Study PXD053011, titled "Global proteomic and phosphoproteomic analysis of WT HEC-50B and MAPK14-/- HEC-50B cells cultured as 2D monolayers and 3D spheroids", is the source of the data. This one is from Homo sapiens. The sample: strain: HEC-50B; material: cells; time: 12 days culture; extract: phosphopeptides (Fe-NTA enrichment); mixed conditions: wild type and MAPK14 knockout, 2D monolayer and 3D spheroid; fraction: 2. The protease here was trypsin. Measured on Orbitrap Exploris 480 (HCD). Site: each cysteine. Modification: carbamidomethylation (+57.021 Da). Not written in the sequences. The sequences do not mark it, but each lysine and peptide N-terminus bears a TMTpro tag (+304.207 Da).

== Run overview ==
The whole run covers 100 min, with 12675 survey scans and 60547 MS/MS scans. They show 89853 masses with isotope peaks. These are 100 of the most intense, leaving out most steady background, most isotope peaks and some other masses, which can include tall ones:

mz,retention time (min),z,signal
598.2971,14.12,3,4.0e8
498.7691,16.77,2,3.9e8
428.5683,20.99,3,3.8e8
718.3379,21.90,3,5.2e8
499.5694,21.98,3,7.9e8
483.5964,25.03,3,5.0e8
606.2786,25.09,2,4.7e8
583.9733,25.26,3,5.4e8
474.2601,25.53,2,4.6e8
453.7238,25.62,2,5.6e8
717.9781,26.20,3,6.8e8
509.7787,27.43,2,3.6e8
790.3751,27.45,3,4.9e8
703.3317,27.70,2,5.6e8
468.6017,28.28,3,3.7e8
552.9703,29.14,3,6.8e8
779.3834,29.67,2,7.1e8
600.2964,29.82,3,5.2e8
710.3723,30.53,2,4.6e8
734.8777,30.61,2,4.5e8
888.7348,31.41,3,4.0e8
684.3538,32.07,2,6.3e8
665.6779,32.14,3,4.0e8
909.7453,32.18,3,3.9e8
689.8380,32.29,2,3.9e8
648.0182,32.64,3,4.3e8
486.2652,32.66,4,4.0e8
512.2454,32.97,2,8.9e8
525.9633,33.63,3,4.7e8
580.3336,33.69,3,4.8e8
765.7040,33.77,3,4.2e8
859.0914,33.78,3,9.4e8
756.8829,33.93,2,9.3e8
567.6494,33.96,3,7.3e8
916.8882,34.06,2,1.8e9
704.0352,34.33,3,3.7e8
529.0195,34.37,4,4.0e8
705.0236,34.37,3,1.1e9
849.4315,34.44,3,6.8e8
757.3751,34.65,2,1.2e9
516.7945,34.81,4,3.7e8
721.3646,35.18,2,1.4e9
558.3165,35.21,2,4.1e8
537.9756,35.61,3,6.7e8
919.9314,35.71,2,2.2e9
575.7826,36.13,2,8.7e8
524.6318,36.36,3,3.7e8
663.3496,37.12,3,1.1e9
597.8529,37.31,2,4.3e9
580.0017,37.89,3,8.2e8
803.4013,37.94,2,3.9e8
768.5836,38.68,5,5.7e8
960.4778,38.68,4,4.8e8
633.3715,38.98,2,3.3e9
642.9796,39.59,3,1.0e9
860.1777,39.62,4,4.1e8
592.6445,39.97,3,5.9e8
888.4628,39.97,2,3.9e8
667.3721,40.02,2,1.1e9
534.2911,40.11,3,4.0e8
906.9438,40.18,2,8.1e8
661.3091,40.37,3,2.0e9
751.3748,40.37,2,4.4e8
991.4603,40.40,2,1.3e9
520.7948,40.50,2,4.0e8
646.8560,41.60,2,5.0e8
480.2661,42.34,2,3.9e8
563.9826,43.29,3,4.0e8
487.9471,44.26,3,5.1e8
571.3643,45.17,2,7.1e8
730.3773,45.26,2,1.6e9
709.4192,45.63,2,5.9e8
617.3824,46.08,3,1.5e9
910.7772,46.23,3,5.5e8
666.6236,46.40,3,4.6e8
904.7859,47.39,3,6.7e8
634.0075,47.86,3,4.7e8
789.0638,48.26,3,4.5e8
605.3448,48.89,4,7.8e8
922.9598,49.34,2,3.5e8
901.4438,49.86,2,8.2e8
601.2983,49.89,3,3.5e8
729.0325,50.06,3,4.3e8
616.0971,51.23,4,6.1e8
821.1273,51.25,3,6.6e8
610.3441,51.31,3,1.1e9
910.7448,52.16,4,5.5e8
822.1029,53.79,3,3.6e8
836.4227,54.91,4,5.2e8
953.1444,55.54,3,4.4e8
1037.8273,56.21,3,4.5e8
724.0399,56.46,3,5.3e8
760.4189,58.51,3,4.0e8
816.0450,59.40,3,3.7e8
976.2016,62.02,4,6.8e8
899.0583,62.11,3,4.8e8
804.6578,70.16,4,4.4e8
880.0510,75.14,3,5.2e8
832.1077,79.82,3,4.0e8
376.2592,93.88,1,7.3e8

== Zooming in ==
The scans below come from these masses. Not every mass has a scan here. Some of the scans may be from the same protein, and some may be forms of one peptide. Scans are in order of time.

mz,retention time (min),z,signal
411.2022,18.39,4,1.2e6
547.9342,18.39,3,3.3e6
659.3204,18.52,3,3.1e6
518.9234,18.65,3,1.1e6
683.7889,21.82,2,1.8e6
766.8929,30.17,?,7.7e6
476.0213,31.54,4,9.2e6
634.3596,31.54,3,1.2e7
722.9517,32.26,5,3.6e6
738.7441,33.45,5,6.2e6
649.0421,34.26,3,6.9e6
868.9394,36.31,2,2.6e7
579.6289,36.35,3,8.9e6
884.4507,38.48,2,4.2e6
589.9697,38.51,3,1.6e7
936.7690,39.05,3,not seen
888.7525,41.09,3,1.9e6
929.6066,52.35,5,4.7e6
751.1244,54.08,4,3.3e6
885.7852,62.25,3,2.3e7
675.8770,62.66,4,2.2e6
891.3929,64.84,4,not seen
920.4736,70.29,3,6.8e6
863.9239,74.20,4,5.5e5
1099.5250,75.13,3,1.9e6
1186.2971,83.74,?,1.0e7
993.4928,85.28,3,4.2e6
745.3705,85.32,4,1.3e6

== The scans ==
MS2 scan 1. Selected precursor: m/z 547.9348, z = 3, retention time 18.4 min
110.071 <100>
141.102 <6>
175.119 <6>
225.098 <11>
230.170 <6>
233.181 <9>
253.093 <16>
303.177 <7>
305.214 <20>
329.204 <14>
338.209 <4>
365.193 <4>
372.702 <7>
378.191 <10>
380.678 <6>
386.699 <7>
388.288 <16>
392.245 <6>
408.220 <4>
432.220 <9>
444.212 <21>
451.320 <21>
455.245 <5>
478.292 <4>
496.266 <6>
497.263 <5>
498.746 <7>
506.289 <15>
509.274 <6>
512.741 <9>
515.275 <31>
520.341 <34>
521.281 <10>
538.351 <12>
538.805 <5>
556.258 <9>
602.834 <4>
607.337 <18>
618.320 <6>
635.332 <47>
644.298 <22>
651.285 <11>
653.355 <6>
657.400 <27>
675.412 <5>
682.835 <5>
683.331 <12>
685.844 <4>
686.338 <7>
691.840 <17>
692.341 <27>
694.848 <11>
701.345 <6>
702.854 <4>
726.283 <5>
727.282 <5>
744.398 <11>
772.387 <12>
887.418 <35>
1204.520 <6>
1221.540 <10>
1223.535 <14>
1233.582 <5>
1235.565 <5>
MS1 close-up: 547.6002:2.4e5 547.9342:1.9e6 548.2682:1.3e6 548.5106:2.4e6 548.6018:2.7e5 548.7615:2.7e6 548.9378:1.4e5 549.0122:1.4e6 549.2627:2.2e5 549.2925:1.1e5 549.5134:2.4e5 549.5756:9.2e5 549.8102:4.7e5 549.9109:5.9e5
Possible sequences: {"SNEHDHS[Phospho]K": "99%"}
Protein: Peptidyl-prolyl cis-trans isomerase G (PPIG, Q13427)
Labelled peaks:
110.07: imm H
225.10: internal-HD-CO
253.09: internal-HD
305.21: tag ion
329.20: y3-H3PO4^2
378.19: y3^2
386.70: b4^2
392.25: b1
444.21: b5^2
451.32: y1
455.25: y5-H3PO4^2
478.29: a2
506.29: b2
512.74: b6^2
515.28: p-H3PO4^3
520.34: y2-H3PO4
607.34: a3
618.32: y2
635.33: b3
657.40: y3-H3PO4
744.40: a4
772.39: b4
887.42: b5

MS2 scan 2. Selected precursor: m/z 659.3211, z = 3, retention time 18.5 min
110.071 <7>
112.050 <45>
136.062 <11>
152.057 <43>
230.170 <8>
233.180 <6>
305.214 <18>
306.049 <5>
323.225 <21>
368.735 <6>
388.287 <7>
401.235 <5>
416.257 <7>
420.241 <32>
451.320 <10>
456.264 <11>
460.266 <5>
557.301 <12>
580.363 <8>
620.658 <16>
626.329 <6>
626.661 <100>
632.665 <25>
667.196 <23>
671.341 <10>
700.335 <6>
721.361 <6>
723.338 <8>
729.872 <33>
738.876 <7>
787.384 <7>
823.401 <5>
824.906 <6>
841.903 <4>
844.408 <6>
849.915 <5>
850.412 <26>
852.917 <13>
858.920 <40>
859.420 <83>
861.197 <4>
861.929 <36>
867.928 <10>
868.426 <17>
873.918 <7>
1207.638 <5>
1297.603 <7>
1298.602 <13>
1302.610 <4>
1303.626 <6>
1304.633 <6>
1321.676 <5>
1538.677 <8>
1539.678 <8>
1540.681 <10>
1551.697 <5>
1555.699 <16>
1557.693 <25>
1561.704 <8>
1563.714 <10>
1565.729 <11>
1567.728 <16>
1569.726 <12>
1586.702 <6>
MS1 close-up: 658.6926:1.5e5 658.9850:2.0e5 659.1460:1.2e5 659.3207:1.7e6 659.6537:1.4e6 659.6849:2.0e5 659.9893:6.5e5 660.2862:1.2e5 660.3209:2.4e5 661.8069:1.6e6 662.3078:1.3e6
Possible sequences: {"DHNSSNNS[Phospho]REK": "75%", "DHNSS[Phospho]NNSREK": "10%", "DHNS[Phospho]SNNSREK": "10%"}
Protein: Peptidyl-prolyl cis-trans isomerase G (PPIG, Q13427)
Labelled peaks under the best match:
110.07: imm H
305.21: tag ion
368.74: y3^2
420.24: b1
451.32: y1
460.27: y5-H3PO4^2
557.30: b2
580.36: y2
626.66: p-H3PO4^3
671.34: b3
729.87: y10-H3PO4^2
1207.64: y8-H3PO4
1321.68: y9-H3PO4
1539.68: y10-NH3
1540.68: y10-NH3 isotope

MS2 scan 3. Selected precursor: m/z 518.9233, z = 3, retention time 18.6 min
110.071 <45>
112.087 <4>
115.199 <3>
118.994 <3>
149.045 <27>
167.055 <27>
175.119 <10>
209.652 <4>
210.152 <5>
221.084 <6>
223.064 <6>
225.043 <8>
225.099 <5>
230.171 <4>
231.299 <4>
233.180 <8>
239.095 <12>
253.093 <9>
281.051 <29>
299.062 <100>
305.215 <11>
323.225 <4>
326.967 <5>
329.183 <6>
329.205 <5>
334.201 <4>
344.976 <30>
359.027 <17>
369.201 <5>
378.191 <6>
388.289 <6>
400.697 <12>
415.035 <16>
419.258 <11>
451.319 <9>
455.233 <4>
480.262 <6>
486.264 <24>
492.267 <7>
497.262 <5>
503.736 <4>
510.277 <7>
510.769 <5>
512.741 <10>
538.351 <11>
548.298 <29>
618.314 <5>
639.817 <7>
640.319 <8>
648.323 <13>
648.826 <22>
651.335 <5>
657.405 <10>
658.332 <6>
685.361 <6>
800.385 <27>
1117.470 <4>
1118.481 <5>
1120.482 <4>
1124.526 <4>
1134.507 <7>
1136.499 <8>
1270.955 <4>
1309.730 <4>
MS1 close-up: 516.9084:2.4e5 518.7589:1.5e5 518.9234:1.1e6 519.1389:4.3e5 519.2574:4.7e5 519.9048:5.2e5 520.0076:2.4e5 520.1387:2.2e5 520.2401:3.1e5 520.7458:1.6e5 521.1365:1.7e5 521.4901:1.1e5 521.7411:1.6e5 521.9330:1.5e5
Against scan 1, the neutral mass is about 87.03 Da lighter. Shared peaks include that scan's y1, y2 and y3^2. Moved by the same mass, divided by the ion's charge: scan 1's b2 to 419.26 (b1 here), b3 to 548.30 (b2 here), b4 to 685.36 (b3 here), b5 to 800.39 (b4 here), b5^2 to 400.70 (b4^2 here).
Possible sequences: {"NEHDHS[Phospho]K": "99%"}
Protein: Peptidyl-prolyl cis-trans isomerase G (PPIG, Q13427)
Labelled peaks:
110.07: imm H
305.22: tag ion
329.21: y3-H3PO4^2
378.19: y3^2
400.70: b4^2
419.26: b1
451.32: y1
486.26: p-H3PO4^3
503.74: b6-H3PO4^2
548.30: b2
618.31: y2
657.41: y3-H3PO4
685.36: b3
800.39: b4
1118.48: y6-H2O
1136.50: y6

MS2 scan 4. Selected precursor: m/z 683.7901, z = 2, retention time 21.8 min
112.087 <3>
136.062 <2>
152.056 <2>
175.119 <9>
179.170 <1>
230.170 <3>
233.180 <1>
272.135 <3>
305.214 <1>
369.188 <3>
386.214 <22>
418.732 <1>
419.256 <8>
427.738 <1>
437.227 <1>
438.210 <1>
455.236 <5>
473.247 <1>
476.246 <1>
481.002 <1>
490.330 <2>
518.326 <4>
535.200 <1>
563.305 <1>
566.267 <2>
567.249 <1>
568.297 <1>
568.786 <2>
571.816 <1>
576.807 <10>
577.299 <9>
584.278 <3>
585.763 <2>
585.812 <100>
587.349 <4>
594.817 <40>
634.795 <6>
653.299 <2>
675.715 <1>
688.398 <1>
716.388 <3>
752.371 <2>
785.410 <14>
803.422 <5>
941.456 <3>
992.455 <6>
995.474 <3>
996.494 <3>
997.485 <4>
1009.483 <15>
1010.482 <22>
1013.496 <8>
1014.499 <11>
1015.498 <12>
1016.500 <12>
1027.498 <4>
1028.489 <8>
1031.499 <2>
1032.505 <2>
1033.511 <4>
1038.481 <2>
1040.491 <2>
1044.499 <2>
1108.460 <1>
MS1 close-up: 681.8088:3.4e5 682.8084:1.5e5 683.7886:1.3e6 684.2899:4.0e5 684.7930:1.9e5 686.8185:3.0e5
Possible sequences: {"NVS[Phospho]ES[Phospho]PNR": "99%"}
Protein: Peptidyl-prolyl cis-trans isomerase G (PPIG, Q13427)
Labelled peaks:
112.09: imm R-NH3
175.12: y1
272.14: y2-NH3
305.21: tag ion
369.19: y3-NH3
386.21: y3
419.26: b1
455.24: y4-H3PO4
490.33: a2
518.33: b2
535.20: y4-H2O
584.28: y5-H3PO4
587.35: b3-H3PO4
634.80: p-H3PO4^2
716.39: b4-H3PO4

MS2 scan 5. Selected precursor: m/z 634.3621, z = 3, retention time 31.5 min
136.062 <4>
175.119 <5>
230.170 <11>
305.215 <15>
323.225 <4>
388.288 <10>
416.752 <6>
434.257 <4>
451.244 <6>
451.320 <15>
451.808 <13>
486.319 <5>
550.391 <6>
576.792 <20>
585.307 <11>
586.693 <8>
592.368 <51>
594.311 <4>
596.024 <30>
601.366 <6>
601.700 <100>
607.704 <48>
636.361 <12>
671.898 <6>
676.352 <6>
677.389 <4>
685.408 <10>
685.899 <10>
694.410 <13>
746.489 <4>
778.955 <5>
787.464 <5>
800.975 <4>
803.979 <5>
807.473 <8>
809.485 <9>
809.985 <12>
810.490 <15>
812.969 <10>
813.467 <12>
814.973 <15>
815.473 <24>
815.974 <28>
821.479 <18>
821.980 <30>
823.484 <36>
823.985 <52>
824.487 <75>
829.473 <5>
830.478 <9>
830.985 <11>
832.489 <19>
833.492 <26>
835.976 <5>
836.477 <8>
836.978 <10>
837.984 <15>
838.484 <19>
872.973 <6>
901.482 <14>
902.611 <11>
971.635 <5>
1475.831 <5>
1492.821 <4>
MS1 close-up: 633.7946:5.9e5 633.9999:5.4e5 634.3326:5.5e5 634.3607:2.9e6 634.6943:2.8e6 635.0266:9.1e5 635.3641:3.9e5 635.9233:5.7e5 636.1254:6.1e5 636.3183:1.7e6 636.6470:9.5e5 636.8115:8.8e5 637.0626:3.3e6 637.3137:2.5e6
Possible sequences: {"ENQRS[Phospho]PVRVK": "99%"}
Protein: Peptidyl-prolyl cis-trans isomerase G (PPIG, Q13427)
Labelled peaks:
305.22: tag ion
434.26: b1
451.24: b5-H3PO4^2
451.32: y1
451.81: y5^2
486.32: y6-H3PO4^2
550.39: y2
601.70: p-H3PO4^3
676.35: b3
677.39: y8^2
901.48: b5-H3PO4
902.61: y5
971.64: y6-H3PO4

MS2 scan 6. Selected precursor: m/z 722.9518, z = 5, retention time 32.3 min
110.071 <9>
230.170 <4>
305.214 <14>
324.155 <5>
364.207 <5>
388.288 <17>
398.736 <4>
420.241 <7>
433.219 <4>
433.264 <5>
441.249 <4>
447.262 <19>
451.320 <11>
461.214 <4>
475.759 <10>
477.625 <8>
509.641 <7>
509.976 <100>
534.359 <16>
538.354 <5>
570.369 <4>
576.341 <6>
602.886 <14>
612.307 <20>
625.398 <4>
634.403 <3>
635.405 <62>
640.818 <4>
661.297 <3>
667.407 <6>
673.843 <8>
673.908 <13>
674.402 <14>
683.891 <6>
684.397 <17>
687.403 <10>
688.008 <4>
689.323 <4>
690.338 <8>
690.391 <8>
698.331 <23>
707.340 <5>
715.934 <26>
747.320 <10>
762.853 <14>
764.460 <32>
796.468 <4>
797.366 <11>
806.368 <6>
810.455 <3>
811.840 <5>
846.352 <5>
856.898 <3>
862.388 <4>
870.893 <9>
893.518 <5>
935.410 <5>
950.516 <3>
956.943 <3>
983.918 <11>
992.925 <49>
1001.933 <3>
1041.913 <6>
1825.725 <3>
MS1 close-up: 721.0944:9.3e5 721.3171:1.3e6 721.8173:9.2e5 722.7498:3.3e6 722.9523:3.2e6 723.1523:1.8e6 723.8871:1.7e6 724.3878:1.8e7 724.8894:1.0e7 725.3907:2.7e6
Possible sequences: {"DRPHAS[Phospho]GTDGDESEEDPPEHKPSK with an M+1 precursor": "98%"}
Protein: Trimethylguanosine synthase (TGS1, Q96RS0)
Labelled peaks:
110.07: imm H
305.21: tag ion
324.16: internal-PPE
420.24: b1
441.25: b5^2
451.32: y1
461.21: internal-PPEH
475.76: b6-H3PO4^2
477.63: y7^3
509.98: y8^3
534.36: y4^2
538.35: y2
570.37: internal-HK
576.34: b2
602.89: y5^2
612.31: b9-H3PO4^2
635.41: y3
640.82: b10-H3PO4^2
661.30: b9^2
667.41: y6^2
698.33: b11-H3PO4^2
715.93: y7^2
747.32: b11^2
762.85: b12-H3PO4^2
764.46: y8^2
796.47: internal-PEHK
806.37: b13-H3PO4^2
810.46: b4
811.84: b12^2
846.35: b13-H2O^2
870.89: b14-H3PO4^2
893.52: internal-PPEHK
935.41: b15-H3PO4^2
950.52: b6-H3PO4
992.93: b16-H3PO4^2
1041.91: b16^2

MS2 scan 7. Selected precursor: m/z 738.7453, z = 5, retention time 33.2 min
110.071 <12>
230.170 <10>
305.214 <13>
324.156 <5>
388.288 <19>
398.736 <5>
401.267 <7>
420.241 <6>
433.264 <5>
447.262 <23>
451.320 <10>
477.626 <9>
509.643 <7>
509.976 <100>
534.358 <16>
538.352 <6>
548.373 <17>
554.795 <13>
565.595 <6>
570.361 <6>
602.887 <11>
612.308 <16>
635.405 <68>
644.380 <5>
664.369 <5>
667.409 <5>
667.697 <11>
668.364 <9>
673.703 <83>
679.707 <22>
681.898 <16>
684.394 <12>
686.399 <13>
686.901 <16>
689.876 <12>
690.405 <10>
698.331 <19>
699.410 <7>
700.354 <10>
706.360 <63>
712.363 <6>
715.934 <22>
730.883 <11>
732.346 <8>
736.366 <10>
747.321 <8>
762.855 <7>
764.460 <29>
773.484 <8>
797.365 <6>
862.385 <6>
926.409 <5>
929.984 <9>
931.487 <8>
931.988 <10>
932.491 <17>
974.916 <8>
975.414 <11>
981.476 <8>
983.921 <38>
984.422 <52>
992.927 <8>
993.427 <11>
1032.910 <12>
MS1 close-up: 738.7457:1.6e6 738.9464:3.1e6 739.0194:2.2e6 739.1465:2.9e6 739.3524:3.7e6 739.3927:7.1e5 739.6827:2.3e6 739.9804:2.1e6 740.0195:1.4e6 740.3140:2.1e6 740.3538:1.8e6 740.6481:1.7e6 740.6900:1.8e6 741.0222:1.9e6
Possible sequences: {"DRPHAS[Phospho]GTDGDES[Phospho]EEDPPEHKPSK": "55%", "DRPHASGT[Phospho]DGDES[Phospho]EEDPPEHKPSK": "40%"}
Protein: Trimethylguanosine synthase (TGS1, Q96RS0)
Labelled peaks under the best match:
110.07: imm H
305.21: tag ion
324.16: internal-PPE
420.24: b1
451.32: y1
477.63: y7^3
509.98: y8^3
534.36: y4^2
538.35: y2
554.80: b8-H3PO4^2
602.89: y5^2
612.31: b9-H3PO4^2
635.41: y3
667.41: y6^2
698.33: b11-H3PO4^2
699.41: internal-EHK
715.93: y7^2
747.32: b11^2
762.86: b12-H3PO4^2
764.46: y8^2
1032.91: b16-H3PO4^2

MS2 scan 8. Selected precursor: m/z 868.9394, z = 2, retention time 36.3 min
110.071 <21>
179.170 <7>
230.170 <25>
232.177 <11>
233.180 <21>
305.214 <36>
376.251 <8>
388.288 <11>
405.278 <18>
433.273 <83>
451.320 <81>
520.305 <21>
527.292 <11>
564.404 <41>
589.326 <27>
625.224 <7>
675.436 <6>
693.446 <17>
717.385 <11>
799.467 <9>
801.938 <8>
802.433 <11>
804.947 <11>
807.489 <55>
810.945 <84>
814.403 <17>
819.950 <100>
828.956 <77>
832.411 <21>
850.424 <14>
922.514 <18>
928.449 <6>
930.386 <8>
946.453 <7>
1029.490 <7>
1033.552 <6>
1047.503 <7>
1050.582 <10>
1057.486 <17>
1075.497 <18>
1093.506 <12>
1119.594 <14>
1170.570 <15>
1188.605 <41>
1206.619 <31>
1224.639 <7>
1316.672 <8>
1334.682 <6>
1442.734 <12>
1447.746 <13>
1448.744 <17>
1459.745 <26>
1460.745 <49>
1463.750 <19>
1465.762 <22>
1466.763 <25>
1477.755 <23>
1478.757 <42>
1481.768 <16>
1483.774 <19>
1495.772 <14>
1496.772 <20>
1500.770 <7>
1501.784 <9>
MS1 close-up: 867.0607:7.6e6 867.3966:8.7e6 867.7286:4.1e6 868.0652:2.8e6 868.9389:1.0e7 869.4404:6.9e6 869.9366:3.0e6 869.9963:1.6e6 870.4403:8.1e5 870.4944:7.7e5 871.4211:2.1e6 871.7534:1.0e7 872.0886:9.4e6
Possible sequences: {"QSS[Phospho]QDNELK": "99%"}
Protein: Peptidyl-prolyl cis-trans isomerase G (PPIG, Q13427)
Labelled peaks:
305.21: tag ion
405.28: a1
433.27: b1
451.32: y1
520.31: b2
564.40: y2
589.33: b3-H3PO4
675.44: y3-H2O
693.45: y3
717.39: b4-H3PO4
807.49: y4
819.95: p-H3PO4^2
832.41: b5-H3PO4
922.51: y5
930.39: b5
946.45: b6-H3PO4
1033.55: y6-NH3
1050.58: y6
1075.50: b7-H3PO4
1119.59: y7-H3PO4
1206.62: y8-H3PO4

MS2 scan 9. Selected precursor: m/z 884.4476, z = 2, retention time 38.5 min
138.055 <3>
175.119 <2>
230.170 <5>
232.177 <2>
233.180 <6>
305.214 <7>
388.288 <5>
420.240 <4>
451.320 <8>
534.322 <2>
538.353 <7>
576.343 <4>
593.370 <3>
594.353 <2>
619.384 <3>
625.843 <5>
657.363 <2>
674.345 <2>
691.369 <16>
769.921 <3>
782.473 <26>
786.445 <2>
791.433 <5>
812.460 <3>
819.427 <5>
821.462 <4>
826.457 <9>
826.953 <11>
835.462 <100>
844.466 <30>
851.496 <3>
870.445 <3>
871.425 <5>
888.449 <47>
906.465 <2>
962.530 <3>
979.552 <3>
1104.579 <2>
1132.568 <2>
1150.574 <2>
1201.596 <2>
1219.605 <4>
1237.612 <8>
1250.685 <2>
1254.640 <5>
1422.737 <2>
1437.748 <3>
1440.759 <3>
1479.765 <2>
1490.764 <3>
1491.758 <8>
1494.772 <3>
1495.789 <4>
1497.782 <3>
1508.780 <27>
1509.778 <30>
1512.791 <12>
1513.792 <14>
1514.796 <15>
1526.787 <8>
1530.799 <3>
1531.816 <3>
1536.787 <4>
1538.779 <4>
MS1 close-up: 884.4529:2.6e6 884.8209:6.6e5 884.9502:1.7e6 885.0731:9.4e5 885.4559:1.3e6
Possible sequences: {"DRDQS[Phospho]PFSK": "99%"}
Protein: Peptidyl-prolyl cis-trans isomerase G (PPIG, Q13427)
Labelled peaks:
305.21: tag ion
420.24: b1
451.32: y1
538.35: y2
576.34: b2
625.84: y8-H3PO4^2
674.35: b3-NH3
691.37: b3
782.47: y4
791.43: a4
819.43: b4
835.46: p-H3PO4^2
851.50: y5-H3PO4
888.45: b5-H3PO4
979.55: y6-H3PO4
1132.57: b7-H3PO4
1219.61: b8-H3PO4
1250.69: y8-H3PO4

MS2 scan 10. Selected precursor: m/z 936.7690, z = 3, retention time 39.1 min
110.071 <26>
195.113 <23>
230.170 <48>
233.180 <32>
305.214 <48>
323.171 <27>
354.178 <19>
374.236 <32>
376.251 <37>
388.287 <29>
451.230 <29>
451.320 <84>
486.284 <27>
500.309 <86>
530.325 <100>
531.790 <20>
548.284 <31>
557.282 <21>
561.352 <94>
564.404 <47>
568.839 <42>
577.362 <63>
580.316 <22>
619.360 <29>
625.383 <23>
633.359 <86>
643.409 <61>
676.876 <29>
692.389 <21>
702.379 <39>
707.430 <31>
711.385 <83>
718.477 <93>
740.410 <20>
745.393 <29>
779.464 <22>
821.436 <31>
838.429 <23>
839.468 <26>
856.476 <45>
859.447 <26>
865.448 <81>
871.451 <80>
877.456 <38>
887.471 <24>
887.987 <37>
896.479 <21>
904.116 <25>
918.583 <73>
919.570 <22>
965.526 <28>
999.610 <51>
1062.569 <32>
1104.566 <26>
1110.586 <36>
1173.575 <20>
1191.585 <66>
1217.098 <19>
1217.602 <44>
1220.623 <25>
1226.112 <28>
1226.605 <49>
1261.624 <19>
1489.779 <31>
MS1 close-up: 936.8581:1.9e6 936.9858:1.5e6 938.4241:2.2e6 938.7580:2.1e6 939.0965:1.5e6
Possible sequences: {"KFDHESS[Phospho]PGTDEDKS[Phospho]G": "98%"}
Protein: Peptidyl-prolyl cis-trans isomerase G (PPIG, Q13427)
Labelled peaks:
110.07: imm H
305.21: tag ion
500.31: b3^2
568.84: b4^2
577.36: y3-H3PO4
633.36: b5^2
676.88: b6^2
692.39: y4-H3PO4
711.39: b7-H3PO4^2
821.44: y5-H3PO4
904.12: p-H3PO4^3
999.61: b3
1191.59: y9-H3PO4

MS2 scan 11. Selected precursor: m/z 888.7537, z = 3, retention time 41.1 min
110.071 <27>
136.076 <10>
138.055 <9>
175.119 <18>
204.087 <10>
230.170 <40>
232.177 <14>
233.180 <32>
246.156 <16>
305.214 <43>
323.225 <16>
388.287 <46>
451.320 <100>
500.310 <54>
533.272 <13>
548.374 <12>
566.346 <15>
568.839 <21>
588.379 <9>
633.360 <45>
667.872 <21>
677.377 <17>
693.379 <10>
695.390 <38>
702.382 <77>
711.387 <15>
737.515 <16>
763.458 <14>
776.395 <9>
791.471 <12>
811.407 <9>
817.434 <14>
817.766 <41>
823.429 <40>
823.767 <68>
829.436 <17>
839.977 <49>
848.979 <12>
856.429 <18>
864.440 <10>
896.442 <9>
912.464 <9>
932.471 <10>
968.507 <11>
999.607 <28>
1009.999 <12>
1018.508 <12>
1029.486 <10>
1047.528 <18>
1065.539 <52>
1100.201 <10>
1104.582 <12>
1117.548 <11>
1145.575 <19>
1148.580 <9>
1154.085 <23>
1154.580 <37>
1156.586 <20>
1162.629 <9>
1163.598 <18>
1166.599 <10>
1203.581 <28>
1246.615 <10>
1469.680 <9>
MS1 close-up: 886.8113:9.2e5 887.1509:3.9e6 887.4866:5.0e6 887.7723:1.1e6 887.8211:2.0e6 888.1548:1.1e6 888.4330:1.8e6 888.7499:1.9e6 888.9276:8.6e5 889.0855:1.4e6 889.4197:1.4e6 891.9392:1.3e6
Compared with scan 10, the neutral mass is about 144.05 Da lighter. Shared peaks include scan 10's b3, b3^2, b4^2 and b5^2.
Possible sequences: {"KFDHES[Phospho]S[Phospho]PGTDEDK": "95%"}
Protein: Peptidyl-prolyl cis-trans isomerase G (PPIG, Q13427)
Labelled peaks:
110.07: imm H
305.21: tag ion
451.32: y1
500.31: b3^2
533.27: y7^2
566.35: y2
568.84: b4^2
633.36: b5^2
667.87: b6-H3PO4^2
677.38: y3-H2O
695.39: y3
737.52: b1
999.61: b3
1047.53: y7-H2O
1065.54: y7

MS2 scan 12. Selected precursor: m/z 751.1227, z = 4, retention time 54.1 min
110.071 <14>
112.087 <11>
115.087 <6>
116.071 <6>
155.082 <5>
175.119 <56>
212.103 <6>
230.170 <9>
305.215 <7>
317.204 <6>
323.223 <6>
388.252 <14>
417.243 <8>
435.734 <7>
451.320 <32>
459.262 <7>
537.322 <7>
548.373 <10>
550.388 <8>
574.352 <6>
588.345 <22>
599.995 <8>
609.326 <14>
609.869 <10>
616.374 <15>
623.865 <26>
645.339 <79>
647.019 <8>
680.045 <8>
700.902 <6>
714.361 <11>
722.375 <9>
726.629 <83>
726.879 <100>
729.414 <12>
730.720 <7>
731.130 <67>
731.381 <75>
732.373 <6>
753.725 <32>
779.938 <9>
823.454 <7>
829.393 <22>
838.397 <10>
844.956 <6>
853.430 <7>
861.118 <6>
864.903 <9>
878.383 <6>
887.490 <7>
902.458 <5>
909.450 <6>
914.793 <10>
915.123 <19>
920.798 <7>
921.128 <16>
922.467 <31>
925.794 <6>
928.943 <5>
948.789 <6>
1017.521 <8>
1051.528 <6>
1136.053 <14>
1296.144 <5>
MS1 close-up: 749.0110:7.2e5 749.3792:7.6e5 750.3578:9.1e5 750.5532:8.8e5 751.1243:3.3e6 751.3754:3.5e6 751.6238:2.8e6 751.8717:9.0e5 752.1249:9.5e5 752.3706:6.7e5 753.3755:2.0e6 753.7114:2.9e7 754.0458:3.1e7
Possible sequences: {"TARPFGIQAPGGTSQMERS[Phospho]PMLER": "98%"}
Protein: Synaptopodin (SYNPO, Q8N3V7)
Labelled peaks:
112.09: imm R-NH3
155.08: internal-PG
175.12: y1
212.10: internal-PGG
305.22: tag ion
317.20: b3^2
417.24: y3
435.73: y7-H3PO4^2
459.26: b6-NH3^2
588.35: b8^2
616.37: b3-NH3
623.87: b9^2
645.34: y5
700.90: b11^2
714.36: y6-H3PO4
726.63: p-H3PO4^4
726.88: p-H3PO4^4 isotope
729.41: b12^2
730.72: b18^3
779.94: b13^2
823.45: b14^2
829.39: y15-H3PO4^2
864.90: y16-H3PO4^2
878.38: y15^2
887.49: b15^2
928.94: y17-H3PO4^2
1017.52: b17^2
1136.05: y21-H3PO4^2

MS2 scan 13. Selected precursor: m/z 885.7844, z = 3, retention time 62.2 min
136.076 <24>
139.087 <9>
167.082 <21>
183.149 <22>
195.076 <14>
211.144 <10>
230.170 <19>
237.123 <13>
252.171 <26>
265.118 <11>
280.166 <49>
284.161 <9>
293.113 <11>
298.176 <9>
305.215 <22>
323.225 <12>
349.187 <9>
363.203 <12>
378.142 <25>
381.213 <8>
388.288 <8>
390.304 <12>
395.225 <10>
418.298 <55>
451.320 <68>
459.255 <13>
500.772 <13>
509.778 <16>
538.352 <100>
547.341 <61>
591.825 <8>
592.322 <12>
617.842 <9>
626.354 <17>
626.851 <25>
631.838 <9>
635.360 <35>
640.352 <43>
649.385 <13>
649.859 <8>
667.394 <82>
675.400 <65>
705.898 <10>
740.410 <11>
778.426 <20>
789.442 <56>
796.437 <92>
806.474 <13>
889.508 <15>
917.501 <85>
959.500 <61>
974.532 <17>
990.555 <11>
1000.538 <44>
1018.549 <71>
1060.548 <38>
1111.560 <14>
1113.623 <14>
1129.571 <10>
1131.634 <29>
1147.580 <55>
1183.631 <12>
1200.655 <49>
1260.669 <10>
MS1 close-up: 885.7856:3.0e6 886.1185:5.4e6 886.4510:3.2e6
Possible sequences: {"LEQNQTIS[Phospho]PLSTYEESK": "99%"}
Protein: Zinc finger protein 148 (ZNF148, Q9UQR1)
Labelled peaks:
136.08: imm Y
183.15: internal-PL-CO
211.14: internal-PL
237.12: internal-TY-CO
265.12: internal-TY
280.17: internal-PLS-H2O
293.11: internal-YE
298.18: internal-PLS
305.22: tag ion
378.14: internal-IS[Phospho]P
390.30: a1
418.30: b1
451.32: y1
538.35: y2
547.34: b2
649.39: y3-H2O
667.39: y3
675.40: b3
778.43: y4-H2O
789.44: b4
796.44: y4
889.51: a5
917.50: b5
959.50: y5
990.56: a6
1000.54: b6-H2O
1018.55: b6
1060.55: y6
1113.62: b7-H2O
1129.57: y7-H2O
1131.63: b7
1147.58: y7
1200.66: b8-H3PO4
1260.67: y8

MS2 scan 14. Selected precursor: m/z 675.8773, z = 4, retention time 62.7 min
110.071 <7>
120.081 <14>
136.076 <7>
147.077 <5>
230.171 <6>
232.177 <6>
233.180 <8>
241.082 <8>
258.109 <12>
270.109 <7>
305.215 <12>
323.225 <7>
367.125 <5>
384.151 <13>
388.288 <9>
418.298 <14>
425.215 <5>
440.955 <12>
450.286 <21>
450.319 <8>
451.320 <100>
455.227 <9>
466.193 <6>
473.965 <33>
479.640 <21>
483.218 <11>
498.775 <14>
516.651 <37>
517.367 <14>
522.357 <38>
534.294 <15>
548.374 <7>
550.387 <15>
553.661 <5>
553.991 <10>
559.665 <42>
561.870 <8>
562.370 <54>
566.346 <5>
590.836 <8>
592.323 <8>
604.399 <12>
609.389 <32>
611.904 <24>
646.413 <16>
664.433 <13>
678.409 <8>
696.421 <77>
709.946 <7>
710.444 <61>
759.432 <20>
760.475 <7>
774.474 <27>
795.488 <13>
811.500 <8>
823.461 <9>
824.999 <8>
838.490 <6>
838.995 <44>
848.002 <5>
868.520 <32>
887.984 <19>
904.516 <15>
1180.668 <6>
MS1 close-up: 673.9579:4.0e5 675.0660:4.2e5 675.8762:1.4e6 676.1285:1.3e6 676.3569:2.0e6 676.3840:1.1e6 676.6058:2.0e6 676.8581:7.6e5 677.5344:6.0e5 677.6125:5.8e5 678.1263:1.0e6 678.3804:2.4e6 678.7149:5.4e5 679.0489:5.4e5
Possible sequences: {"LVSSKVS[Phospho]GAQEMVSSAK": "99%"}
Protein: Perilipin-3 (PLIN3, O60664)
Labelled peaks:
258.11: internal-QE
305.22: tag ion
418.30: b1
451.32: y1
517.37: b2
522.36: y2
562.37: b5^2
592.32: y8^2
604.40: b3
609.39: y3
611.90: b6^2
646.41: b7-H3PO4^2
678.41: y4-H2O
696.42: y4
710.44: b9-H3PO4^2
759.43: b9^2
774.47: b10-H3PO4^2
795.49: y5
823.46: b10^2
839.00: b11-H3PO4^2
887.98: b11^2
904.52: b12-H3PO4^2

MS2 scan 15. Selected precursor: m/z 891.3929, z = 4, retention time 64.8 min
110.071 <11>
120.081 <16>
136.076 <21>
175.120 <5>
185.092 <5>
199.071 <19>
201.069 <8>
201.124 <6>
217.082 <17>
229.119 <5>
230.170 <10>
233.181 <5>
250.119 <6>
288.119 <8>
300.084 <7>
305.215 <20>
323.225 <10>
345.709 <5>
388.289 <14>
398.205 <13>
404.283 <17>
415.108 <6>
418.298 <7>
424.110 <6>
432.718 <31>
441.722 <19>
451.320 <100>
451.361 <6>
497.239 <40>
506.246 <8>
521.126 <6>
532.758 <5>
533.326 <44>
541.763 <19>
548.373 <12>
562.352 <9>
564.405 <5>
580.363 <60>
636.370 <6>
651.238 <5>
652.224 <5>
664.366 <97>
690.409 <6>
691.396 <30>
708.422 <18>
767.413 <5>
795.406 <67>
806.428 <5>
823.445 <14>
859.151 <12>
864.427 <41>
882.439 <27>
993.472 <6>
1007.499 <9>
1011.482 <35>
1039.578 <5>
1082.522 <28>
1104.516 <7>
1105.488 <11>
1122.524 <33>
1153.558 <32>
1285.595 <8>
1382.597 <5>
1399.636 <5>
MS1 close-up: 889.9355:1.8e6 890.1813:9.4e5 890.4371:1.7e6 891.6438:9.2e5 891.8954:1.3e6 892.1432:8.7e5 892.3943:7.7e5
Possible sequences: {"VEMMSEAALNGNGDDLNNYDS[Phospho]DDQEK": "99%"}
Protein: CAP-Gly domain-containing linker protein 1 (CLIP1, P30622)
Labelled peaks:
136.08: imm Y
199.07: internal-SE-H2O
201.12: internal-DL-CO
217.08: internal-SE
229.12: internal-DL
288.12: internal-SEA
305.22: tag ion
345.71: y3-H2O^2
404.28: b1
451.32: y1
533.33: b2
562.35: y2-H2O
580.36: y2
636.37: a3
664.37: b3
690.41: y3-H2O
691.40: y3-NH3
708.42: y3
767.41: a4
795.41: b4
806.43: y4-NH3
823.45: y4
864.43: b5-H2O
882.44: b5
993.47: b6-H2O
1007.50: y6-H3PO4
1011.48: b6
1082.52: b7
1122.52: y7-H3PO4
1153.56: b8
1285.60: y8-H3PO4
1399.64: y9-H3PO4

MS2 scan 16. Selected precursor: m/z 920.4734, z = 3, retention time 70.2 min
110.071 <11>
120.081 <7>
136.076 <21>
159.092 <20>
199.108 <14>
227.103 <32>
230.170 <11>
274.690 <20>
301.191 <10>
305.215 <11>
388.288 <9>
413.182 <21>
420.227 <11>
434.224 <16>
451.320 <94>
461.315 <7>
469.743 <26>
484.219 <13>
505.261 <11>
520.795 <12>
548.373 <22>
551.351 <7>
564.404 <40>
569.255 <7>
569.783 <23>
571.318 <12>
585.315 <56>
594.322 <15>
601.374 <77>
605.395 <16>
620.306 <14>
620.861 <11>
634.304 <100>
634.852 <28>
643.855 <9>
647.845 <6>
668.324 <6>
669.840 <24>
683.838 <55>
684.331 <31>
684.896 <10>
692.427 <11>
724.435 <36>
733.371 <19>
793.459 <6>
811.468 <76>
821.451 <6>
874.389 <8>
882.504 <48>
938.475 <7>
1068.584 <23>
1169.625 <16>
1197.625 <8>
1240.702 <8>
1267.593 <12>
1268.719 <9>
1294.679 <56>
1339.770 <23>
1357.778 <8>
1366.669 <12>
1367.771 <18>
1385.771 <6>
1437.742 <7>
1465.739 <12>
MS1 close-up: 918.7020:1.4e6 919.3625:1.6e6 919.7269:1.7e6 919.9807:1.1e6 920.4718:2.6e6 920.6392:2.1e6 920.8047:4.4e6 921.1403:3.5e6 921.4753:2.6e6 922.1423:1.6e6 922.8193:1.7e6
Possible sequences: {"RAS[Phospho]PAAAEEVVPEWASCLK": "99%"}
Protein: Synaptopodin (SYNPO, Q8N3V7)
Labelled peaks:
159.09: imm W
199.11: internal-PE-CO
227.10: internal-PE
301.19: b3-H3PO4^2
305.22: tag ion
413.18: internal-PEW
434.22: b5^2
451.32: y1
461.32: b1
469.74: b6^2
484.22: internal-PEWA
505.26: b7^2
520.80: b8-H3PO4^2
564.40: y2
569.26: internal-PAAAEE
569.78: b8^2
585.32: b9-H3PO4^2
601.37: b3-H3PO4
634.30: b9^2
634.85: b10-H3PO4^2
647.85: y8^2
683.84: b10^2
724.44: y3
733.37: b11^2
793.46: y4-H2O
811.47: y4
882.50: y5
938.48: b6
1068.58: y6
1169.63: b9-H3PO4
1197.63: y7
1267.59: b9
1294.68: y8
1366.67: b10
1367.77: b11-H3PO4
1437.74: a11
1465.74: b11

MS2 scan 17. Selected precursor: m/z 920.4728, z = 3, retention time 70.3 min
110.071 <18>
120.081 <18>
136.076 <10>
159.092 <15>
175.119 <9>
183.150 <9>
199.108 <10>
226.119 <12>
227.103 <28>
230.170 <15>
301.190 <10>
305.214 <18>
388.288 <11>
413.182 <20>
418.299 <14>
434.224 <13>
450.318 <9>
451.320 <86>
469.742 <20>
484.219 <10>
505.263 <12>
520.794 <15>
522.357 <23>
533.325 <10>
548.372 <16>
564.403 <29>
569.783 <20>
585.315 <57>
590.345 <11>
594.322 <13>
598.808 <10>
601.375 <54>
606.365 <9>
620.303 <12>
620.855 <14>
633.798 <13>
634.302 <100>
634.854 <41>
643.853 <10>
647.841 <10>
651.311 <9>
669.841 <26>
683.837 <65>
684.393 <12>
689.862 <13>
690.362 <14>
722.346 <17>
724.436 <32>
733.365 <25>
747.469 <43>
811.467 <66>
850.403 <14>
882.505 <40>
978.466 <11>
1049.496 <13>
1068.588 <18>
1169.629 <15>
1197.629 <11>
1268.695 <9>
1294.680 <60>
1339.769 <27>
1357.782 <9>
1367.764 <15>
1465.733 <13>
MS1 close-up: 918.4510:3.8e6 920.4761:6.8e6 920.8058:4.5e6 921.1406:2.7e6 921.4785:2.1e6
Same precursor as scan 16 and at about the same time. Recurring here: scan 16's y2, y3, y4, y5, y6, y7, y8 and y8^2.
Possible sequences: {"RAS[Phospho]PAAAEEVVPEWASCLK": "99%"}
Protein: Synaptopodin (SYNPO, Q8N3V7)
Labelled peaks:
159.09: imm W
199.11: internal-PE-CO
227.10: internal-PE
301.19: b3-H3PO4^2
305.21: tag ion
413.18: internal-PEW
434.22: b5^2
451.32: y1
469.74: b6^2
484.22: internal-PEWA
505.26: b7^2
520.79: b8-H3PO4^2
564.40: y2
569.78: b8^2
585.32: b9-H3PO4^2
601.38: b3-H3PO4
634.30: b9^2
634.85: b10-H3PO4^2
647.84: y8^2
683.84: b10^2
684.39: b11-H3PO4^2
724.44: y3
733.37: b11^2
811.47: y4
850.40: b5-NH3
882.51: y5
1068.59: y6
1169.63: b9-H3PO4
1197.63: y7
1268.70: b10-H3PO4
1294.68: y8
1367.76: b11-H3PO4
1465.73: b11

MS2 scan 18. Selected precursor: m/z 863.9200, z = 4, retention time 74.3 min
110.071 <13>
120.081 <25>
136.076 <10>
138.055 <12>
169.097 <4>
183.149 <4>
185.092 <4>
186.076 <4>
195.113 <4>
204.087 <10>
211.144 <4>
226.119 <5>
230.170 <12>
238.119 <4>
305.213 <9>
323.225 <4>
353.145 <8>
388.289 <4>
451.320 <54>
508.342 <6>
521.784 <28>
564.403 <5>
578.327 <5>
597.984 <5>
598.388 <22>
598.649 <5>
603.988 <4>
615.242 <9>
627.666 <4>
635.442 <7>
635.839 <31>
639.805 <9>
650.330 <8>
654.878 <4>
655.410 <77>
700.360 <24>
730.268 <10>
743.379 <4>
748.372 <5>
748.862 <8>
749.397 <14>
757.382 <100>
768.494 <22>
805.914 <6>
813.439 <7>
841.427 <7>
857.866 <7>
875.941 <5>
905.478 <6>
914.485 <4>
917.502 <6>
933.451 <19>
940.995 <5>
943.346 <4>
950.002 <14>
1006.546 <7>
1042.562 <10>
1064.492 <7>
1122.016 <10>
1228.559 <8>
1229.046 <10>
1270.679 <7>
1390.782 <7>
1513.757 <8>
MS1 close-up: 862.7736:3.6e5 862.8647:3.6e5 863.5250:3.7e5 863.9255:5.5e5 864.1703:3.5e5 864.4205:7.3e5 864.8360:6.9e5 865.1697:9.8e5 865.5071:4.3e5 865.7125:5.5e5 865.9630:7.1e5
Possible sequences: {"RSHELDIDENPAS[Phospho]DFDDSGSLLGFK": "99%"}
Protein: Trimethylguanosine synthase (TGS1, Q96RS0)
Labelled peaks:
110.07: imm H
120.08: imm F
169.10: internal-PA
305.21: tag ion
451.32: y1
521.78: b6^2
578.33: b7^2
598.39: y2
635.84: b8^2
655.41: y3
700.36: b9^2
748.37: b10-H2O^2
748.86: b10-NH3^2
757.38: b10^2
768.49: y4
805.91: b11^2
841.43: b12^2
875.94: b13-H3PO4^2
933.45: b14-H3PO4^2
1042.56: b6
1064.49: b16-H3PO4^2
1122.02: b17-H3PO4^2
1270.68: b8
1513.76: b10

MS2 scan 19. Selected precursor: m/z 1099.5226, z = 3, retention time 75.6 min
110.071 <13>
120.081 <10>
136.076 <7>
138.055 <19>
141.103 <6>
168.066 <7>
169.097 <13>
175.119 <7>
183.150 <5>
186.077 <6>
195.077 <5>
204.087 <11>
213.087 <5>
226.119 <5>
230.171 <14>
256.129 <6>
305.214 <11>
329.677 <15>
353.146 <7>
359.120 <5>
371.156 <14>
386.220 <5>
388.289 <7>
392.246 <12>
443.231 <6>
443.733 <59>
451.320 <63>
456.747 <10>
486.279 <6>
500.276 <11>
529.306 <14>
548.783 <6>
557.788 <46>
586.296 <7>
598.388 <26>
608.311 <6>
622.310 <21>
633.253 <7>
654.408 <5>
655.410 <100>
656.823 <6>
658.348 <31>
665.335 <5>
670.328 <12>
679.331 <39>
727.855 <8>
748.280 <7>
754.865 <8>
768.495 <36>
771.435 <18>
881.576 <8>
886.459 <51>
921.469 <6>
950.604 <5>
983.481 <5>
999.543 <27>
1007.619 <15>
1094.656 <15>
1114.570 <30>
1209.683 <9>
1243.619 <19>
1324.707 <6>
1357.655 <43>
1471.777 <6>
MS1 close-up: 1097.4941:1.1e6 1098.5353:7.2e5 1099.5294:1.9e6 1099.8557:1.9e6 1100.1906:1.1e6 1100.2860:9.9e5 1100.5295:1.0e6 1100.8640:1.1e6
Relative to scan 18, this peptide measures about 156.10 Da lighter. Shared peaks include that scan's y1, y2, y3 and y4. Shifted by that mass, divided by the ion's charge: that scan's b6 to 886.46 (b5 here), b6^2 to 443.73 (b5^2 here), b7^2 to 500.28 (b6^2 here), b8 to 1114.57 (b7 here), b8^2 to 557.79 (b7^2 here).
Possible sequences: {"SHELDIDENPASDFDDSGS[Phospho]LLGFK": "98%"}
Protein: Trimethylguanosine synthase (TGS1, Q96RS0)
Labelled peaks:
110.07: imm H
120.08: imm F
141.10: internal-PA-CO
169.10: internal-PA
256.13: internal-PAS
305.21: tag ion
329.68: b3^2
359.12: internal-DEN
371.16: internal-PASD
386.22: b4^2
392.25: b1
443.73: b5^2
451.32: y1
500.28: b6^2
529.31: b2
548.78: b7-H2O^2
557.79: b7^2
598.39: y2
622.31: b8^2
633.25: internal-PASDFD
655.41: y3
658.35: b3
670.33: b9-H2O^2
679.33: b9^2
727.86: b10^2
754.87: b11-NH3^2
768.50: y4
771.44: b4
881.58: y5
886.46: b5
921.47: y15-H3PO4^2
950.60: y6-H3PO4
999.54: b6
1007.62: y7-H3PO4
1094.66: y8-H3PO4
1114.57: b7
1209.68: y9-H3PO4
1243.62: b8
1324.71: y10-H3PO4
1357.66: b9
1471.78: y11-H3PO4

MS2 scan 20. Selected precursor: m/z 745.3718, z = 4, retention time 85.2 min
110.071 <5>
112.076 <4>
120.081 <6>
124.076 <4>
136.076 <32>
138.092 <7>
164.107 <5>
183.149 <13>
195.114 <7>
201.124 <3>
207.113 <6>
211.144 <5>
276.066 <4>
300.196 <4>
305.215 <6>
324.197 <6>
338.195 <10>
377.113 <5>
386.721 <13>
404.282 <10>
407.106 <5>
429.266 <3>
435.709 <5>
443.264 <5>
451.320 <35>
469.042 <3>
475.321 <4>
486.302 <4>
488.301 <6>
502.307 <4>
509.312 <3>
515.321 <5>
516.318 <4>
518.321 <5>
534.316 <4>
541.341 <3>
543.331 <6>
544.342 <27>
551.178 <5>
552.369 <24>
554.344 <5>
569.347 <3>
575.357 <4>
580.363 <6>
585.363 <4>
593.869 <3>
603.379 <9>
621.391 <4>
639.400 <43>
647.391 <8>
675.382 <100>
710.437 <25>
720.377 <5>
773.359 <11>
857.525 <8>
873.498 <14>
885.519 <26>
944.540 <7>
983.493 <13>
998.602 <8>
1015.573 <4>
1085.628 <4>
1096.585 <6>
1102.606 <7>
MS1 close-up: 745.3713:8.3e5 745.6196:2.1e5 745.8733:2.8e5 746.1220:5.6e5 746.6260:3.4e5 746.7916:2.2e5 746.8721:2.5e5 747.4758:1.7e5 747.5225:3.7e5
Possible sequences: {"VAS[Phospho]MPLISSTCDMVSAAYASTK": "99%"}
Protein: Perilipin-3 (PLIN3, O60664)
Labelled peaks:
136.08: imm Y
183.15: internal-PL-CO
201.12: internal-IS
211.14: internal-PL
276.07: internal-CD
305.22: tag ion
377.11: internal-TCD
404.28: b1
407.11: internal-CDM
451.32: y1
475.32: b2
544.34: b3-H3PO4
552.37: y2
621.39: y3-H2O
639.40: y3
675.38: b4-H3PO4
710.44: y4
773.36: b4
873.50: y5
885.52: b6-H3PO4
944.54: y6
983.49: b6
998.60: b7-H3PO4
1015.57: y7
1085.63: b8-H3PO4
1096.59: b7
1102.61: y8

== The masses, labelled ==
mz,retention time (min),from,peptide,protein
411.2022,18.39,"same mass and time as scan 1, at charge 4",SNEHDHS[Phospho]K,PPIG
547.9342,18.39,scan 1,SNEHDHS[Phospho]K,PPIG
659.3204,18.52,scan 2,DHNSSNNS[Phospho]REK (site uncertain),PPIG
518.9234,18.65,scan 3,NEHDHS[Phospho]K,PPIG
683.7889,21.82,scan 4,NVS[Phospho]ES[Phospho]PNR,PPIG
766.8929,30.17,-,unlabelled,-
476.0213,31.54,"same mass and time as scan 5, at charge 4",ENQRS[Phospho]PVRVK,PPIG
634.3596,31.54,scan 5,ENQRS[Phospho]PVRVK,PPIG
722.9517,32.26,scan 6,DRPHAS[Phospho]GTDGDESEEDPPEHKPSK with an M+1 precursor,TGS1
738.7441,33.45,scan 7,DRPHAS[Phospho]GTDGDES[Phospho]EEDPPEHKPSK (site uncertain),TGS1
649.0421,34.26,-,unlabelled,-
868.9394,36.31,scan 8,QSS[Phospho]QDNELK,PPIG
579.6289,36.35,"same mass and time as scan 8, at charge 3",QSS[Phospho]QDNELK,PPIG
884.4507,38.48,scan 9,DRDQS[Phospho]PFSK,PPIG
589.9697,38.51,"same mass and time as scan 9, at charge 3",DRDQS[Phospho]PFSK,PPIG
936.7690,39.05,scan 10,KFDHESS[Phospho]PGTDEDKS[Phospho]G,PPIG
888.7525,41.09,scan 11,KFDHES[Phospho]S[Phospho]PGTDEDK,PPIG
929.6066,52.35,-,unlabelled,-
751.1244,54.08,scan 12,TARPFGIQAPGGTSQMERS[Phospho]PMLER,SYNPO
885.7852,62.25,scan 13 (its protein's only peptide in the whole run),LEQNQTIS[Phospho]PLSTYEESK,ZNF148 (rests on one peptide)
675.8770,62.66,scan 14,LVSSKVS[Phospho]GAQEMVSSAK,PLIN3
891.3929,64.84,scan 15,VEMMSEAALNGNGDDLNNYDS[Phospho]DDQEK,CLIP1
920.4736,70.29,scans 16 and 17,RAS[Phospho]PAAAEEVVPEWASCLK,SYNPO
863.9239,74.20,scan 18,RSHELDIDENPAS[Phospho]DFDDSGSLLGFK,TGS1
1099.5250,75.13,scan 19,SHELDIDENPASDFDDSGS[Phospho]LLGFK,TGS1
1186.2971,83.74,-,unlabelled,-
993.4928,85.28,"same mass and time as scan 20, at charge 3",VAS[Phospho]MPLISSTCDMVSAAYASTK,PLIN3
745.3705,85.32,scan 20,VAS[Phospho]MPLISSTCDMVSAAYASTK,PLIN3

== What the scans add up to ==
- Scans 1, 2, 3, 4, 5, 8, 9, 10 and 11: 9 peptides of Peptidyl-prolyl cis-trans isomerase G (PPIG, Q13427). These scans cover residues 393-402, 411-418, 527-534, 670-680, 683-691, 694-702 and 739-754 of its 754 residues.
- Scans 6, 7, 18 and 19: 3 peptides of Trimethylguanosine synthase (TGS1, Q96RS0). These scans cover residues 400-423 and 426-450 of its 853 residues.
- Scans 12, 16 and 17: 2 peptides of Synaptopodin (SYNPO, Q8N3V7). These scans cover residues 483-506 and 683-701 of its 929 residues.
- Scans 14 and 20: 2 peptides of Perilipin-3 (PLIN3, O60664). These scans cover residues 29-50 and 124-140 of its 434 residues.